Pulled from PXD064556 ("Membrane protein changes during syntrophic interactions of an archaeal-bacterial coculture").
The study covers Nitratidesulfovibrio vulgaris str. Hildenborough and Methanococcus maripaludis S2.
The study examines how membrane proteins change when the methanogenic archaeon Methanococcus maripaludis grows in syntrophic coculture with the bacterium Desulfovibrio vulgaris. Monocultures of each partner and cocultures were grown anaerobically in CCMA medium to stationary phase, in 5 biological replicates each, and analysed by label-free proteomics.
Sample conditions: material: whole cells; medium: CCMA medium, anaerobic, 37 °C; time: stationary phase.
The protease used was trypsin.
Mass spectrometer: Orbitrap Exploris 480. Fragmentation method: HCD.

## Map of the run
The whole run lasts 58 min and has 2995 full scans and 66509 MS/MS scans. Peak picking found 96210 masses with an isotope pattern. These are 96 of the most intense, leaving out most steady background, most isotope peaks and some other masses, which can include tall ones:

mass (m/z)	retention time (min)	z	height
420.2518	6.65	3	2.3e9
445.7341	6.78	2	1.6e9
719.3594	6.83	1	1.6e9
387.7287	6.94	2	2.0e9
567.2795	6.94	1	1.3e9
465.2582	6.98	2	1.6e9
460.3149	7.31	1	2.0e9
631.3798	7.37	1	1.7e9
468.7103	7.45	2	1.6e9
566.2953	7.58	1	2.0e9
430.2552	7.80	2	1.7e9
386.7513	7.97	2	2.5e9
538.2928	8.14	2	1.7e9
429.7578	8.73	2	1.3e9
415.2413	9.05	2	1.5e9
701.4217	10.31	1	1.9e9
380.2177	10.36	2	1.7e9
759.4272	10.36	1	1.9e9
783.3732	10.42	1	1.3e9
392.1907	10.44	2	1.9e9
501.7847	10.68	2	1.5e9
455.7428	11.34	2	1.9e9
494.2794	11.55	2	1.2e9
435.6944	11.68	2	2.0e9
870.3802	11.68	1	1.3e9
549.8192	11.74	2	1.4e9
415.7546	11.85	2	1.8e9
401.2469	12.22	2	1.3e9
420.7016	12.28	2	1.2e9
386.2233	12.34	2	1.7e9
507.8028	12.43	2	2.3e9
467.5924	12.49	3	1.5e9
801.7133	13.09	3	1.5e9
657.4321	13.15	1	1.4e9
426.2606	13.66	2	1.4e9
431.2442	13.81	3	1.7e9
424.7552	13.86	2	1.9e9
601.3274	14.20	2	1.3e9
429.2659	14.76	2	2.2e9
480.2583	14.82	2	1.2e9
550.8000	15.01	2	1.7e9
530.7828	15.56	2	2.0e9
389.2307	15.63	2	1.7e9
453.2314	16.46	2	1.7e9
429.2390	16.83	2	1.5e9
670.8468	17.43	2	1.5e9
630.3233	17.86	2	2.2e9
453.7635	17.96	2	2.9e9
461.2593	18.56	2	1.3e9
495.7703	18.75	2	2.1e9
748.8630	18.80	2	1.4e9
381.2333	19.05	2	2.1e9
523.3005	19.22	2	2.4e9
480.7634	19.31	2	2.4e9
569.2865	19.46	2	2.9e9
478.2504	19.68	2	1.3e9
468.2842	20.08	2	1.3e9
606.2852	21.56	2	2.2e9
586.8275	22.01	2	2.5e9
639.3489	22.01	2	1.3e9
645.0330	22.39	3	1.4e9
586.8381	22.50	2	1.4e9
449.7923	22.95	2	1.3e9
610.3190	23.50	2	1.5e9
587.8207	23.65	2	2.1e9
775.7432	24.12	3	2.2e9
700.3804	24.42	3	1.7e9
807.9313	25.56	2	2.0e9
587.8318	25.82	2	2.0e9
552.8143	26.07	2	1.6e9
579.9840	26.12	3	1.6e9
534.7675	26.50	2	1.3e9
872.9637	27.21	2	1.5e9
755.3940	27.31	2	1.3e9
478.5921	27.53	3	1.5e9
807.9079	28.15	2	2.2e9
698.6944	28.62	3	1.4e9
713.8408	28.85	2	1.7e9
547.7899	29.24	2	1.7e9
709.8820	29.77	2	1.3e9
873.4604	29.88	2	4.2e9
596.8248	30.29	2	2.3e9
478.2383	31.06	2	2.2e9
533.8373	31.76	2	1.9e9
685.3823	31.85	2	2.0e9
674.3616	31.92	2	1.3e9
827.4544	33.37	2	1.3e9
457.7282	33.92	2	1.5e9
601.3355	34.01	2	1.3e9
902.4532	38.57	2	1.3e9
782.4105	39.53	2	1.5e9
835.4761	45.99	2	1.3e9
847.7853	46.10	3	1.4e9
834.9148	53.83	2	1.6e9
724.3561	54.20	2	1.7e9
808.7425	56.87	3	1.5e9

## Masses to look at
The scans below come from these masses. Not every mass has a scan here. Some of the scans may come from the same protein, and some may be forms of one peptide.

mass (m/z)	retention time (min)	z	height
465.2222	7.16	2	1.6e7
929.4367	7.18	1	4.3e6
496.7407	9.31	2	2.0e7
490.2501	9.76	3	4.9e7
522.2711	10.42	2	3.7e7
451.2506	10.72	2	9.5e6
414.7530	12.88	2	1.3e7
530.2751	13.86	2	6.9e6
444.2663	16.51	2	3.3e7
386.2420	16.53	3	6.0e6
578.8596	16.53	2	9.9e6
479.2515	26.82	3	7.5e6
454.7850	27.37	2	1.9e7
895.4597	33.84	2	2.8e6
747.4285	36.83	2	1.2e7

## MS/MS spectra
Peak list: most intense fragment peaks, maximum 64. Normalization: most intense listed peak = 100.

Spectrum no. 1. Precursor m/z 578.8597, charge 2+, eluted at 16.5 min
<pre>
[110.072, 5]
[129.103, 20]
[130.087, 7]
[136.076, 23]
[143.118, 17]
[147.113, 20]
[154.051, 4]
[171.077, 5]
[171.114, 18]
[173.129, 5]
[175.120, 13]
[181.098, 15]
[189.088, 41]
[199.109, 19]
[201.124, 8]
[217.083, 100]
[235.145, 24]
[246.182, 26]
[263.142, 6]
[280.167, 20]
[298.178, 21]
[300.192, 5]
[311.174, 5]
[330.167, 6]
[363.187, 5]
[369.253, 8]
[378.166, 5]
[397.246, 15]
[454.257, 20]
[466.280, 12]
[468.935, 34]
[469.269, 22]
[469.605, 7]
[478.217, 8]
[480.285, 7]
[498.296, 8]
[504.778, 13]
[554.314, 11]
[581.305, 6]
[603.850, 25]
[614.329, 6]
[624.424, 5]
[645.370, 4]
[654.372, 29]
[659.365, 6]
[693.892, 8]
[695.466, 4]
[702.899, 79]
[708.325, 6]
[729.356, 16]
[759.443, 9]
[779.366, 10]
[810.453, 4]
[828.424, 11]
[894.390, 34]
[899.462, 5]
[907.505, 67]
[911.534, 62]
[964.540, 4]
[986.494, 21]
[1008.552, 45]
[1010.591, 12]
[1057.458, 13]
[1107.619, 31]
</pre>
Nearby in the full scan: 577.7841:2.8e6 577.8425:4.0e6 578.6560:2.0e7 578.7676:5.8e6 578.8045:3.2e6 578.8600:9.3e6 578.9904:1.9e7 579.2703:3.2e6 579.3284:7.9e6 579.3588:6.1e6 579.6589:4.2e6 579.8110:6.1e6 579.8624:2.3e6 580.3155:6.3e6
Ranking:
- IRQLLATDVK 90%
Interpreted peaks: y1-H2O = 129.103, y1-NH3 = 130.087, y1 = 147.113, y2 = 246.182, b5 = 624.424, b6 = 695.466, b8 = 911.534, b9 = 1010.591
Further peaks fit a co-eluting peptide: SEIPTVVTPTKDYKR, 3+, precursor 578.66. Ions: y1 = 175.120, b2 = 217.083, b3 = 330.167, y3 = 466.280, y4 = 581.305, y6 = 810.453, y7 = 907.505, y8 = 1008.552, y9 = 1107.619

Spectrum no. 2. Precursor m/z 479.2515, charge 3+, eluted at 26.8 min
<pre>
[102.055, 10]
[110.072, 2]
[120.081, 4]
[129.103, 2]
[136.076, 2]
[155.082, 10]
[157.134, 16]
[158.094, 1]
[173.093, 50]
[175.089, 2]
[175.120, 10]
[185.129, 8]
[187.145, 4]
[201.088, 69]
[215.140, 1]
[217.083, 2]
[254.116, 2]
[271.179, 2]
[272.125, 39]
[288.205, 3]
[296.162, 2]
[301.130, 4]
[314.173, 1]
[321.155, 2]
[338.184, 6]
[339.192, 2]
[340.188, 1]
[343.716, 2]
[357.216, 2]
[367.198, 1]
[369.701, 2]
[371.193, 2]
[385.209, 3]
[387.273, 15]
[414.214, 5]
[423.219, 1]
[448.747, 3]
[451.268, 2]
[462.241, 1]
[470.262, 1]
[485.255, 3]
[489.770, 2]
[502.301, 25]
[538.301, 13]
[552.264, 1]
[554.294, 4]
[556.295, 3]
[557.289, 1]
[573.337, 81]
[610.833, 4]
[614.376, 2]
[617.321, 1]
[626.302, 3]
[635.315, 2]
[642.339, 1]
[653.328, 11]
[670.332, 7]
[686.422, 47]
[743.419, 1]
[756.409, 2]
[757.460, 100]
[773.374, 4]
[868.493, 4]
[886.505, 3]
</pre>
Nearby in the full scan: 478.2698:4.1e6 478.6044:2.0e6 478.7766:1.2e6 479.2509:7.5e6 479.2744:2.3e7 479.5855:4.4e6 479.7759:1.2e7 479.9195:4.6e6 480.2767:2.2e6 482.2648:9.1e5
Ranking:
- YHLAANLDSIYR 90%
Interpreted peaks: immonium H = 110.072, immonium Y = 136.076, y1-NH3 = 158.094, y1 = 175.120, b2 = 301.130, y2-NH3 = 321.155, y2 = 338.184, b3 = 414.214, y3 = 451.268, b4 = 485.255, y4 = 538.301, b5 = 556.295, y5-H2O = 635.315, a6 = 642.339, y5 = 653.328, b6 = 670.332
Further peaks fit a co-eluting peptide: AEALADVLR, 2+, precursor 479.27. Ions: b2 = 201.088, b3 = 272.125, y2 = 288.205, b4 = 385.209, y3 = 387.273, y4 = 502.301, y5 = 573.337, y6 = 686.422, y7 = 757.460, y8 = 886.505

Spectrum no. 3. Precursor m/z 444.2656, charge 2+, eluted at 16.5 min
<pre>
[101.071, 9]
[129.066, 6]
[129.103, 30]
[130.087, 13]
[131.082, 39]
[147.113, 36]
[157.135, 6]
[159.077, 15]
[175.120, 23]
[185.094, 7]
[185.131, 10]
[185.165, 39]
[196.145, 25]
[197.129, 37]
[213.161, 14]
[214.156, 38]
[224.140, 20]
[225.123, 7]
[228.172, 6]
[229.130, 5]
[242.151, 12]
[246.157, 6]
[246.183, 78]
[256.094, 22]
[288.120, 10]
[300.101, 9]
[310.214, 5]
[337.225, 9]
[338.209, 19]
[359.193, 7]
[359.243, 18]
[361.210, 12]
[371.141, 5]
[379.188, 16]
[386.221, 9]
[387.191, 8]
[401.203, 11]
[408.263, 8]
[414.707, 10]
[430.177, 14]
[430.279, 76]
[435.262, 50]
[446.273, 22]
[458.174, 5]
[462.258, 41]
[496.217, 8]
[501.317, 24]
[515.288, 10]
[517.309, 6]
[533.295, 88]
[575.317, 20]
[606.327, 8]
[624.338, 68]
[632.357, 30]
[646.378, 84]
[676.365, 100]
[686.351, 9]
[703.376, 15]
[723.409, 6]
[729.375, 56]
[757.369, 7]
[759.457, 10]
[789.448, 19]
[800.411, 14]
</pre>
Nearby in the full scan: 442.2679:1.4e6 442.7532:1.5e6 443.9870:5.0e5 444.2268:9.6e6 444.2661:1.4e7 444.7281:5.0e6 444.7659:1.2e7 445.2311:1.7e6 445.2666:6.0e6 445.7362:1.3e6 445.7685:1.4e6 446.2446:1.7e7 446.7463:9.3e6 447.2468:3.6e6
Ranking:
- QLLATDVK 99%
Interpreted peaks: a1 = 101.071, y1-H2O = 129.103, y1-NH3 = 130.087, y1 = 147.113, internal LA-CO = 157.135, internal LA = 185.131, a2 = 214.156, b2-H2O = 224.140, b2-NH3 = 225.123, y2-H2O = 228.172, b2 = 242.151, y2 = 246.183, internal ATD = 288.120, b3-H2O = 337.225, b3-NH3 = 338.209, y3 = 361.210, internal ATDV = 387.191, internal LATD = 401.203, b4-H2O = 408.263, parent-H2O^2+ = 435.262, y4 = 462.258, y5-H2O = 515.288, y5 = 533.295, b6-H2O = 624.338, y6 = 646.378, b7-H2O = 723.409, y7 = 759.457

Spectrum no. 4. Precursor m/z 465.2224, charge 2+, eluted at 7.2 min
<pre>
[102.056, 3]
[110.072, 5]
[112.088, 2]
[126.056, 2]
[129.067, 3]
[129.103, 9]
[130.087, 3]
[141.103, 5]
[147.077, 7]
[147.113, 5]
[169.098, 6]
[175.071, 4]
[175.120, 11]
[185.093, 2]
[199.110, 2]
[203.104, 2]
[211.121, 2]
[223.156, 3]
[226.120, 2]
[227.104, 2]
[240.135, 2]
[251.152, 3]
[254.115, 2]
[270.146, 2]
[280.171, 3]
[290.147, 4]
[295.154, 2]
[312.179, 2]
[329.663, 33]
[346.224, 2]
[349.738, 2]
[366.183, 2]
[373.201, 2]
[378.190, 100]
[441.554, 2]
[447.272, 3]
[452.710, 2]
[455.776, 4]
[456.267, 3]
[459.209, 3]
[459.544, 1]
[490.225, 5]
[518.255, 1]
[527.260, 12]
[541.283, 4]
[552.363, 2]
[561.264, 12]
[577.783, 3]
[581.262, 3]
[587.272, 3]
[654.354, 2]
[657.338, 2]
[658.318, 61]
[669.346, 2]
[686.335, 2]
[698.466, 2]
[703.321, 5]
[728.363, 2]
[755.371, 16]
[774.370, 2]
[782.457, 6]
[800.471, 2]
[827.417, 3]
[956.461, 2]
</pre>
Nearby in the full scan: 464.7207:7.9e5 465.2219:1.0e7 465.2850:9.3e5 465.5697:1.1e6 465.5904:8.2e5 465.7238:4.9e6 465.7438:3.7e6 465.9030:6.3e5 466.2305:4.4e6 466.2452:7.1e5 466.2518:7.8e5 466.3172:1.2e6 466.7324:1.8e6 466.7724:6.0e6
Ranking:
- SSPPAAEDR 99%
Interpreted peaks: immonium E = 102.056, immonium R-NH3 = 112.088, internal PA-CO = 141.103, a2 = 147.077, internal PA = 169.098, b2 = 175.071, y1 = 175.120, internal SP = 185.093, internal PAA = 240.135, b3-H2O = 254.115, y2 = 290.147, y6^2+ = 329.663, y7^2+ = 378.190, y4 = 490.225, y5 = 561.264, internal PPAAED = 581.262, y6 = 658.318, y7 = 755.371

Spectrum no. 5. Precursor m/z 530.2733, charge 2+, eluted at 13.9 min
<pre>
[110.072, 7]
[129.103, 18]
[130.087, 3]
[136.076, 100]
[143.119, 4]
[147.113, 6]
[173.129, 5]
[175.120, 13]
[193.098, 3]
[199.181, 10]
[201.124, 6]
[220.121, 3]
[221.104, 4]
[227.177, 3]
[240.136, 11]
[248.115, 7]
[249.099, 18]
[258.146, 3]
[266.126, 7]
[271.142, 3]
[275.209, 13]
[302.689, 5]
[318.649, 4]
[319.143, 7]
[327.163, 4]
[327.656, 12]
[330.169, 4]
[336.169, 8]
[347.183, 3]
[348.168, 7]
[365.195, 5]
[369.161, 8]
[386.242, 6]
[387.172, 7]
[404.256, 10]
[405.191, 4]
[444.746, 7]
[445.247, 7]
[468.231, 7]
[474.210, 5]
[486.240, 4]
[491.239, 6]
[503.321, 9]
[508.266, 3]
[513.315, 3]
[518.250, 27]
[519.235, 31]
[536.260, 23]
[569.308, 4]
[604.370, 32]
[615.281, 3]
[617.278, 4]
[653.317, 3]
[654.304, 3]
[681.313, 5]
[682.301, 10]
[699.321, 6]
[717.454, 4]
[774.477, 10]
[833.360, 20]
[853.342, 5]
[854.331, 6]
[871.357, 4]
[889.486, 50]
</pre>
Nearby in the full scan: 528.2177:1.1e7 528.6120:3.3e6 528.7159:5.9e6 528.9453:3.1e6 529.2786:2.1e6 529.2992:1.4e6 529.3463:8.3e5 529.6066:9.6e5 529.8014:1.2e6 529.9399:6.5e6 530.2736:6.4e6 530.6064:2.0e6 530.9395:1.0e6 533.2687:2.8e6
Ranking:
- IISEM[+15.9949]AHSR 40%
- anything else 60%
Interpreted peaks: immonium H = 110.072, y1 = 175.120, a2 = 199.181, b2 = 227.177, y5 = 617.278, y7 = 833.360

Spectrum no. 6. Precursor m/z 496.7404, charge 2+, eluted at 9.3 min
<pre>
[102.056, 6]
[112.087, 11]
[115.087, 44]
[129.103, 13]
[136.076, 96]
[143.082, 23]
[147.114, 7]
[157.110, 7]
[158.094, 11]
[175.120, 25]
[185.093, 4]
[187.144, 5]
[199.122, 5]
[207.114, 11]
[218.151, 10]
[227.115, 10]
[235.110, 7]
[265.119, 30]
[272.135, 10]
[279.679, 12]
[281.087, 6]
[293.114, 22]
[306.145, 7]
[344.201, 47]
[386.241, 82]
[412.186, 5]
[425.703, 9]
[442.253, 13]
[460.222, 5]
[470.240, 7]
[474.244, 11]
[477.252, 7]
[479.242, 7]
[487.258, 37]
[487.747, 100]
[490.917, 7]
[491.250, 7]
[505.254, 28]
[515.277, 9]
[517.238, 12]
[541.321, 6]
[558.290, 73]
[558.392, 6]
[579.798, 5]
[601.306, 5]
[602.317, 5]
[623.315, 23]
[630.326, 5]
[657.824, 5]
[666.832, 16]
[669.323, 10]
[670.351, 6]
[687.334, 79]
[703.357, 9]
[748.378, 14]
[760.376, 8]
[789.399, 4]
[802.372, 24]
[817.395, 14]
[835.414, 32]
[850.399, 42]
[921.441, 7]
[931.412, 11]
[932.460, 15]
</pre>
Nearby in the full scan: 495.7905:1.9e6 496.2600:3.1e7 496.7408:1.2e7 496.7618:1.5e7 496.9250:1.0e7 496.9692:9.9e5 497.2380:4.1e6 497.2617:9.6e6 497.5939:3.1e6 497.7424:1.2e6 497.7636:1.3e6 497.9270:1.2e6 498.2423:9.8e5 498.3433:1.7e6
Ranking:
- AAYEGDPAAK 99%
Interpreted peaks: immonium E = 102.056, a2 = 115.087, y1-H2O = 129.103, immonium Y = 136.076, b2 = 143.082, y1 = 147.114, internal AY-CO = 207.114, y2 = 218.151, internal AY = 235.110, internal YE-CO = 265.119, internal YE = 293.114, b3 = 306.145, y4 = 386.241, y8^2+ = 425.703, y6 = 558.290, y7-H2O = 669.323, y7 = 687.334, y8 = 850.399, y9 = 921.441
Further peaks fit a co-eluting peptide: RSFNPTGGR, 2+, precursor 496.26. Ions: y1 = 175.120, b4 = 505.254, y6 = 601.306, b6 = 703.357, y7 = 748.378, b7 = 760.376, b8 = 817.395, y8 = 835.414

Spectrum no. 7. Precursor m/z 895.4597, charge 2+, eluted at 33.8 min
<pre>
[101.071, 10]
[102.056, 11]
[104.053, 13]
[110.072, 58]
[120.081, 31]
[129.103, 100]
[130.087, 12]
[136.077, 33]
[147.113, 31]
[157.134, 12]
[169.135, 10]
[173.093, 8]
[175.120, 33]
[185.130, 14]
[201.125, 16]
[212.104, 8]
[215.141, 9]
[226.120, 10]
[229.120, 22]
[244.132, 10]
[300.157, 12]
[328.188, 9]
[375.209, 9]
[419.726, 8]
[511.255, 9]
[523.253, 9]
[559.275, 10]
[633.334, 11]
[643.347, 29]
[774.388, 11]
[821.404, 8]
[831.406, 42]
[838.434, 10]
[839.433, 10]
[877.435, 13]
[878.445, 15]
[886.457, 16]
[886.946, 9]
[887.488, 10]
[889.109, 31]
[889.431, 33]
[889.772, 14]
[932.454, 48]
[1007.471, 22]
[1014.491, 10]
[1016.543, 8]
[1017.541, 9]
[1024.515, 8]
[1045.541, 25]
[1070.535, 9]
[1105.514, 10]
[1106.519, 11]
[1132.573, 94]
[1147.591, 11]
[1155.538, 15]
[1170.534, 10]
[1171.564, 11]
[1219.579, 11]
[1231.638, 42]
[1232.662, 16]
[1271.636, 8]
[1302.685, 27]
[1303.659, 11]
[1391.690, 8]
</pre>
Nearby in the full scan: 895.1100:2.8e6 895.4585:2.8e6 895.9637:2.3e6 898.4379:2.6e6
Ranking:
- LDASTAVSLTGMPELER 99%
Interpreted peaks: immonium E = 102.056, immonium M = 104.053, y1 = 175.120, a2 = 201.125, b2 = 229.120, b3 = 300.157, b6 = 559.275, y5 = 643.347, y6 = 774.388, y7 = 831.406, parent-H2O^2+ = 886.457, parent-NH3^2+ = 886.946, y8 = 932.454, b11 = 1016.543, b11 13C = 1017.541, y9 = 1045.541, y10 = 1132.573, y11 = 1231.638, y12 = 1302.685

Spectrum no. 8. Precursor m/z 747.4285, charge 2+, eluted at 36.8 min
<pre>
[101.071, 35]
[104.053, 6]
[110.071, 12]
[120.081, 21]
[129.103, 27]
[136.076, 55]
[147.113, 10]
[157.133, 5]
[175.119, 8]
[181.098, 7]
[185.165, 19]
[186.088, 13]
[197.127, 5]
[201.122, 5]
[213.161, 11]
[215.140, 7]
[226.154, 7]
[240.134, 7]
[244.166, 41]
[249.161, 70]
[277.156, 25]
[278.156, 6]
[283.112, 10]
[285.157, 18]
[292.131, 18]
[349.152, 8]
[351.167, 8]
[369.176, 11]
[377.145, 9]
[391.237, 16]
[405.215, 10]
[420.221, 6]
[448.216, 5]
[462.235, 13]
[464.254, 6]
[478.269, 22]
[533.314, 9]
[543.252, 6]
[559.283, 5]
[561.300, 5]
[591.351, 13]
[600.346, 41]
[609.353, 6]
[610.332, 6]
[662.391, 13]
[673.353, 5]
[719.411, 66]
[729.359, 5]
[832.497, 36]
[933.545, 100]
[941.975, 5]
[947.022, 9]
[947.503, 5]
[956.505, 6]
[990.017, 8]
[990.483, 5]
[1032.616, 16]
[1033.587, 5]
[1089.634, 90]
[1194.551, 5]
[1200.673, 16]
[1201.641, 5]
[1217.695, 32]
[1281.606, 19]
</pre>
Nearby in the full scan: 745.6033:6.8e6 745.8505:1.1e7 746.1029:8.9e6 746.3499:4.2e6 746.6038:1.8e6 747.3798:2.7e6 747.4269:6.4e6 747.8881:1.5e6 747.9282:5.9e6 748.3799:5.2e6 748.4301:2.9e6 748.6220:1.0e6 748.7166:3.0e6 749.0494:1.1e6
Ranking:
- LYQGVTLGALSFPK 99%
Interpreted peaks: immonium Q = 101.071, immonium F = 120.081, y1-H2O = 129.103, immonium Y = 136.076, y1 = 147.113, internal QG = 186.088, internal TL-H2O = 197.127, internal VT = 201.122, internal TL = 215.140, y2-H2O = 226.154, y2 = 244.166, a2 = 249.161, b2 = 277.156, internal QGV = 285.157, internal YQ = 292.131, internal YQG = 349.152, y3 = 391.237, b3 = 405.215, b4 = 462.235, y4 = 478.269, a5 = 533.314, b5 = 561.300, y5 = 591.351, y12-H2O^2+ = 600.346, y12^2+ = 609.353, y6 = 662.391, y7 = 719.411, y8 = 832.497, y9 = 933.545, y10 = 1032.616, y11 = 1089.634, y12-NH3 = 1200.673, y12 = 1217.695

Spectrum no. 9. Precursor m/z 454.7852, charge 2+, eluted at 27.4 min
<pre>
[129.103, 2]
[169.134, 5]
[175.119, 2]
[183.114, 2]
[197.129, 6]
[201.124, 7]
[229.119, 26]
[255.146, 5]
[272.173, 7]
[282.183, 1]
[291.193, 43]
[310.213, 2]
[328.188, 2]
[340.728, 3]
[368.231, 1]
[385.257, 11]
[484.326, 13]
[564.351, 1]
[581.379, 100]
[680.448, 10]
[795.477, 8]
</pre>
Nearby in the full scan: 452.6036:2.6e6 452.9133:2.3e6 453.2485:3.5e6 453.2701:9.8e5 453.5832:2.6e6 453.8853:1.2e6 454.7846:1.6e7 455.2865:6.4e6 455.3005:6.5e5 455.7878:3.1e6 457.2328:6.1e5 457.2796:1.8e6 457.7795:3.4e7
Ranking:
- LDVPVIPR 99%
Interpreted peaks: internal VP-CO = 169.134, y1 = 175.119, internal VP = 197.129, a2 = 201.124, b2 = 229.119, y2-NH3 = 255.146, y2 = 272.173, y5^2+ = 291.193, internal PVI = 310.213, b3 = 328.188, y6^2+ = 340.728, y3-NH3 = 368.231, y3 = 385.257, y4 = 484.326, y5-NH3 = 564.351, y5 = 581.379, y6 = 680.448, y7 = 795.477

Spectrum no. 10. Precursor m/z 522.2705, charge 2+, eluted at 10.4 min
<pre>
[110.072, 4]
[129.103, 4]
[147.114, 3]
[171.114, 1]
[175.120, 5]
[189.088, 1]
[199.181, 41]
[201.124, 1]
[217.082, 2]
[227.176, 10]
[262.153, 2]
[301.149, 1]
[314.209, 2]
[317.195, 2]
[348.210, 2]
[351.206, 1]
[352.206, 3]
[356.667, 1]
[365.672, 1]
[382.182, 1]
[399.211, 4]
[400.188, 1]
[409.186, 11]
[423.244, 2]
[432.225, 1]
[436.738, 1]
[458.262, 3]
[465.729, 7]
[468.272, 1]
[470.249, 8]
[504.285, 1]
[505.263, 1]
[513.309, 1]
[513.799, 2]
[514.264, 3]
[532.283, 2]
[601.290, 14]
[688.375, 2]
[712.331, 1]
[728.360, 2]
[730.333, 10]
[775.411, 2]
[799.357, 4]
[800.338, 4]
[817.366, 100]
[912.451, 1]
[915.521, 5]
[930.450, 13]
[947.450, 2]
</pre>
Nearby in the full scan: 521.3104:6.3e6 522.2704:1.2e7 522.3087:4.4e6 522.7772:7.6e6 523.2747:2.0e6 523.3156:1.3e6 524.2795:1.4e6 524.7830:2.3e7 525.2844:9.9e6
Ranking:
- IISEMAHSR 99%
Interpreted peaks: immonium H = 110.072, y1 = 175.120, internal SE-CO = 189.088, a2 = 199.181, internal IS = 201.124, internal SE = 217.082, b2 = 227.176, y2 = 262.153, y5^2+ = 301.149, b3 = 314.209, y6-H2O^2+ = 356.667, y6^2+ = 365.672, y3-NH3 = 382.182, y3 = 399.211, y7^2+ = 409.186, y8^2+ = 465.729, y4 = 470.249, y5 = 601.290, y6 = 730.333, y7-H2O = 799.357, y7-NH3 = 800.338, y7 = 817.366, y8 = 930.450

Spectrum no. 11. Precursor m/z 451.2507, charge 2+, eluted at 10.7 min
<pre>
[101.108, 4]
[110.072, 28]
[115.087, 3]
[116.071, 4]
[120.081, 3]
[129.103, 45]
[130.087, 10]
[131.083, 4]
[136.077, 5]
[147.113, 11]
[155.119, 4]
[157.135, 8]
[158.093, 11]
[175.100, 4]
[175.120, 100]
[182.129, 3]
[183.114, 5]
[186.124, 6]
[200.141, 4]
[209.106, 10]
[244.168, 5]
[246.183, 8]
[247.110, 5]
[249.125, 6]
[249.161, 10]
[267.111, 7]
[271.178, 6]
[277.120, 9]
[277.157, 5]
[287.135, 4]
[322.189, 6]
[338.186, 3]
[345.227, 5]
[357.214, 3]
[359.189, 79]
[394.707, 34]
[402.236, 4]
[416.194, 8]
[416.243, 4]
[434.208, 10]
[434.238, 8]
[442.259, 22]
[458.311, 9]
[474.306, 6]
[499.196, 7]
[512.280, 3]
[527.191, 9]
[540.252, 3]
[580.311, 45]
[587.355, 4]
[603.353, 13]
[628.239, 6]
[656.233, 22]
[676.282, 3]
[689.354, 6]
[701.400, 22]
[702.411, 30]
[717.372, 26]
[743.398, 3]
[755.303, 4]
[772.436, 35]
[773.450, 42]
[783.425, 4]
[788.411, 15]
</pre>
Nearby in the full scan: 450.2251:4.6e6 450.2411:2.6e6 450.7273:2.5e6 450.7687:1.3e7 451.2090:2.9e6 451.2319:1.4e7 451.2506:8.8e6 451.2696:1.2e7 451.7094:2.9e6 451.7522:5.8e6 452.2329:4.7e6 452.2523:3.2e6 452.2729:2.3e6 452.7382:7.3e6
Ranking:
- IAHELYR 95%
Interpreted peaks: immonium H = 110.072, immonium Y = 136.077, a2 = 157.135, y1-NH3 = 158.093, y1 = 175.120, internal AH = 209.106, internal LY-CO = 249.161, internal HE = 267.111, internal LY = 277.157, b3 = 322.189, y2 = 338.186, y5^2+ = 359.189, y6^2+ = 394.707, y3-NH3 = 434.238, y4 = 580.311, y5 = 717.372, y6 = 788.411
Further peaks fit a co-eluting peptide: KANELGIR, 2+, precursor 450.77. Ions: b2 = 200.141, y3 = 345.227, y4 = 458.311, y5 = 587.355, y6 = 701.400, y7 = 772.436

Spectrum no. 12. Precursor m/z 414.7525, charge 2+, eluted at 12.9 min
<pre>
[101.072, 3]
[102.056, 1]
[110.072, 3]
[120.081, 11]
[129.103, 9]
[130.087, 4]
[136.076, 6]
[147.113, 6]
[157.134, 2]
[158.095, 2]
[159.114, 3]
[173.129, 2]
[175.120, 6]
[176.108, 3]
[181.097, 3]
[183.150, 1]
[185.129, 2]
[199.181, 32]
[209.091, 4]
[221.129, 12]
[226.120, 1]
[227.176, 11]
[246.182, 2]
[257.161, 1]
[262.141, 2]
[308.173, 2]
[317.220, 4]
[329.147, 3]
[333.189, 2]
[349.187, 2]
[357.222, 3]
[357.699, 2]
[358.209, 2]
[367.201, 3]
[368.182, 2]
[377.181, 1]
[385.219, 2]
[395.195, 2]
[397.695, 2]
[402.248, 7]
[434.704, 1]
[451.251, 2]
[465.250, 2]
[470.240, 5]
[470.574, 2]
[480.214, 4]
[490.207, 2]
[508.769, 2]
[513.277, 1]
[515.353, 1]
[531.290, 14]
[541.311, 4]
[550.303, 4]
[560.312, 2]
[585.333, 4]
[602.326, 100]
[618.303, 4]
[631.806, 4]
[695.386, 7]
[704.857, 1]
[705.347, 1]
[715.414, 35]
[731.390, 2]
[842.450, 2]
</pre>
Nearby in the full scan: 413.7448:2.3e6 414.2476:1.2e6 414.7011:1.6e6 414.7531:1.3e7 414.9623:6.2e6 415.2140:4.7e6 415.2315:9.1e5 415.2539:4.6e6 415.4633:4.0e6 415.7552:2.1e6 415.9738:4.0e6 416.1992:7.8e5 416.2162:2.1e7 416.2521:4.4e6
Ranking:
- ILAEQVR 99%
Interpreted peaks: immonium Q = 101.072, immonium E = 102.056, internal LA-CO = 157.134, y1-NH3 = 158.095, y1 = 175.120, internal LA = 185.129, a2 = 199.181, b2 = 227.176, y2-NH3 = 257.161, internal AEQ = 329.147, y6^2+ = 358.209, y3-NH3 = 385.219, y3 = 402.248, y4-H2O = 513.277, y4 = 531.290, y5 = 602.326, y6 = 715.414

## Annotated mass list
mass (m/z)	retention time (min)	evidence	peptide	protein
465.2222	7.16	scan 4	SSPPAAEDR	cysE
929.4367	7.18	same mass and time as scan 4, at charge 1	SSPPAAEDR	cysE
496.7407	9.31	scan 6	AAYEGDPAAK	cysE
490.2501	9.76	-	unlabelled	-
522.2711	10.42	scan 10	IISEMAHSR	cysE
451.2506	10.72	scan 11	IAHELYR	cysE
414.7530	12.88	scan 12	ILAEQVR	cysE
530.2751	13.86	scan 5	IISEM[+15.9949]AHSR (only a guess)	cysE, if the peptide is right
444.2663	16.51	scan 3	QLLATDVK	cysE
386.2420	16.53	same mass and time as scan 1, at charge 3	IRQLLATDVK	cysE
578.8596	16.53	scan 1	IRQLLATDVK	cysE
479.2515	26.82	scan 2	YHLAANLDSIYR	cysE
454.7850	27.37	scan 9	LDVPVIPR	cysE
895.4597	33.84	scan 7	LDASTAVSLTGMPELER	cysE
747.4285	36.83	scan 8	LYQGVTLGALSFPK	cysE

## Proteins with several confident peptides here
- Scans 1, 2, 3, 4, 6, 7, 8, 9, 10, 11 and 12: 11 peptides of Serine O-acetyltransferase (cysE, Q72EB6, Nitratidesulfovibrio vulgaris). These scans cover residues 4-20, 78-96, 131-150, 170-193, 230-243 and 304-312 of its 323 residues. Scan 5 may belong here too.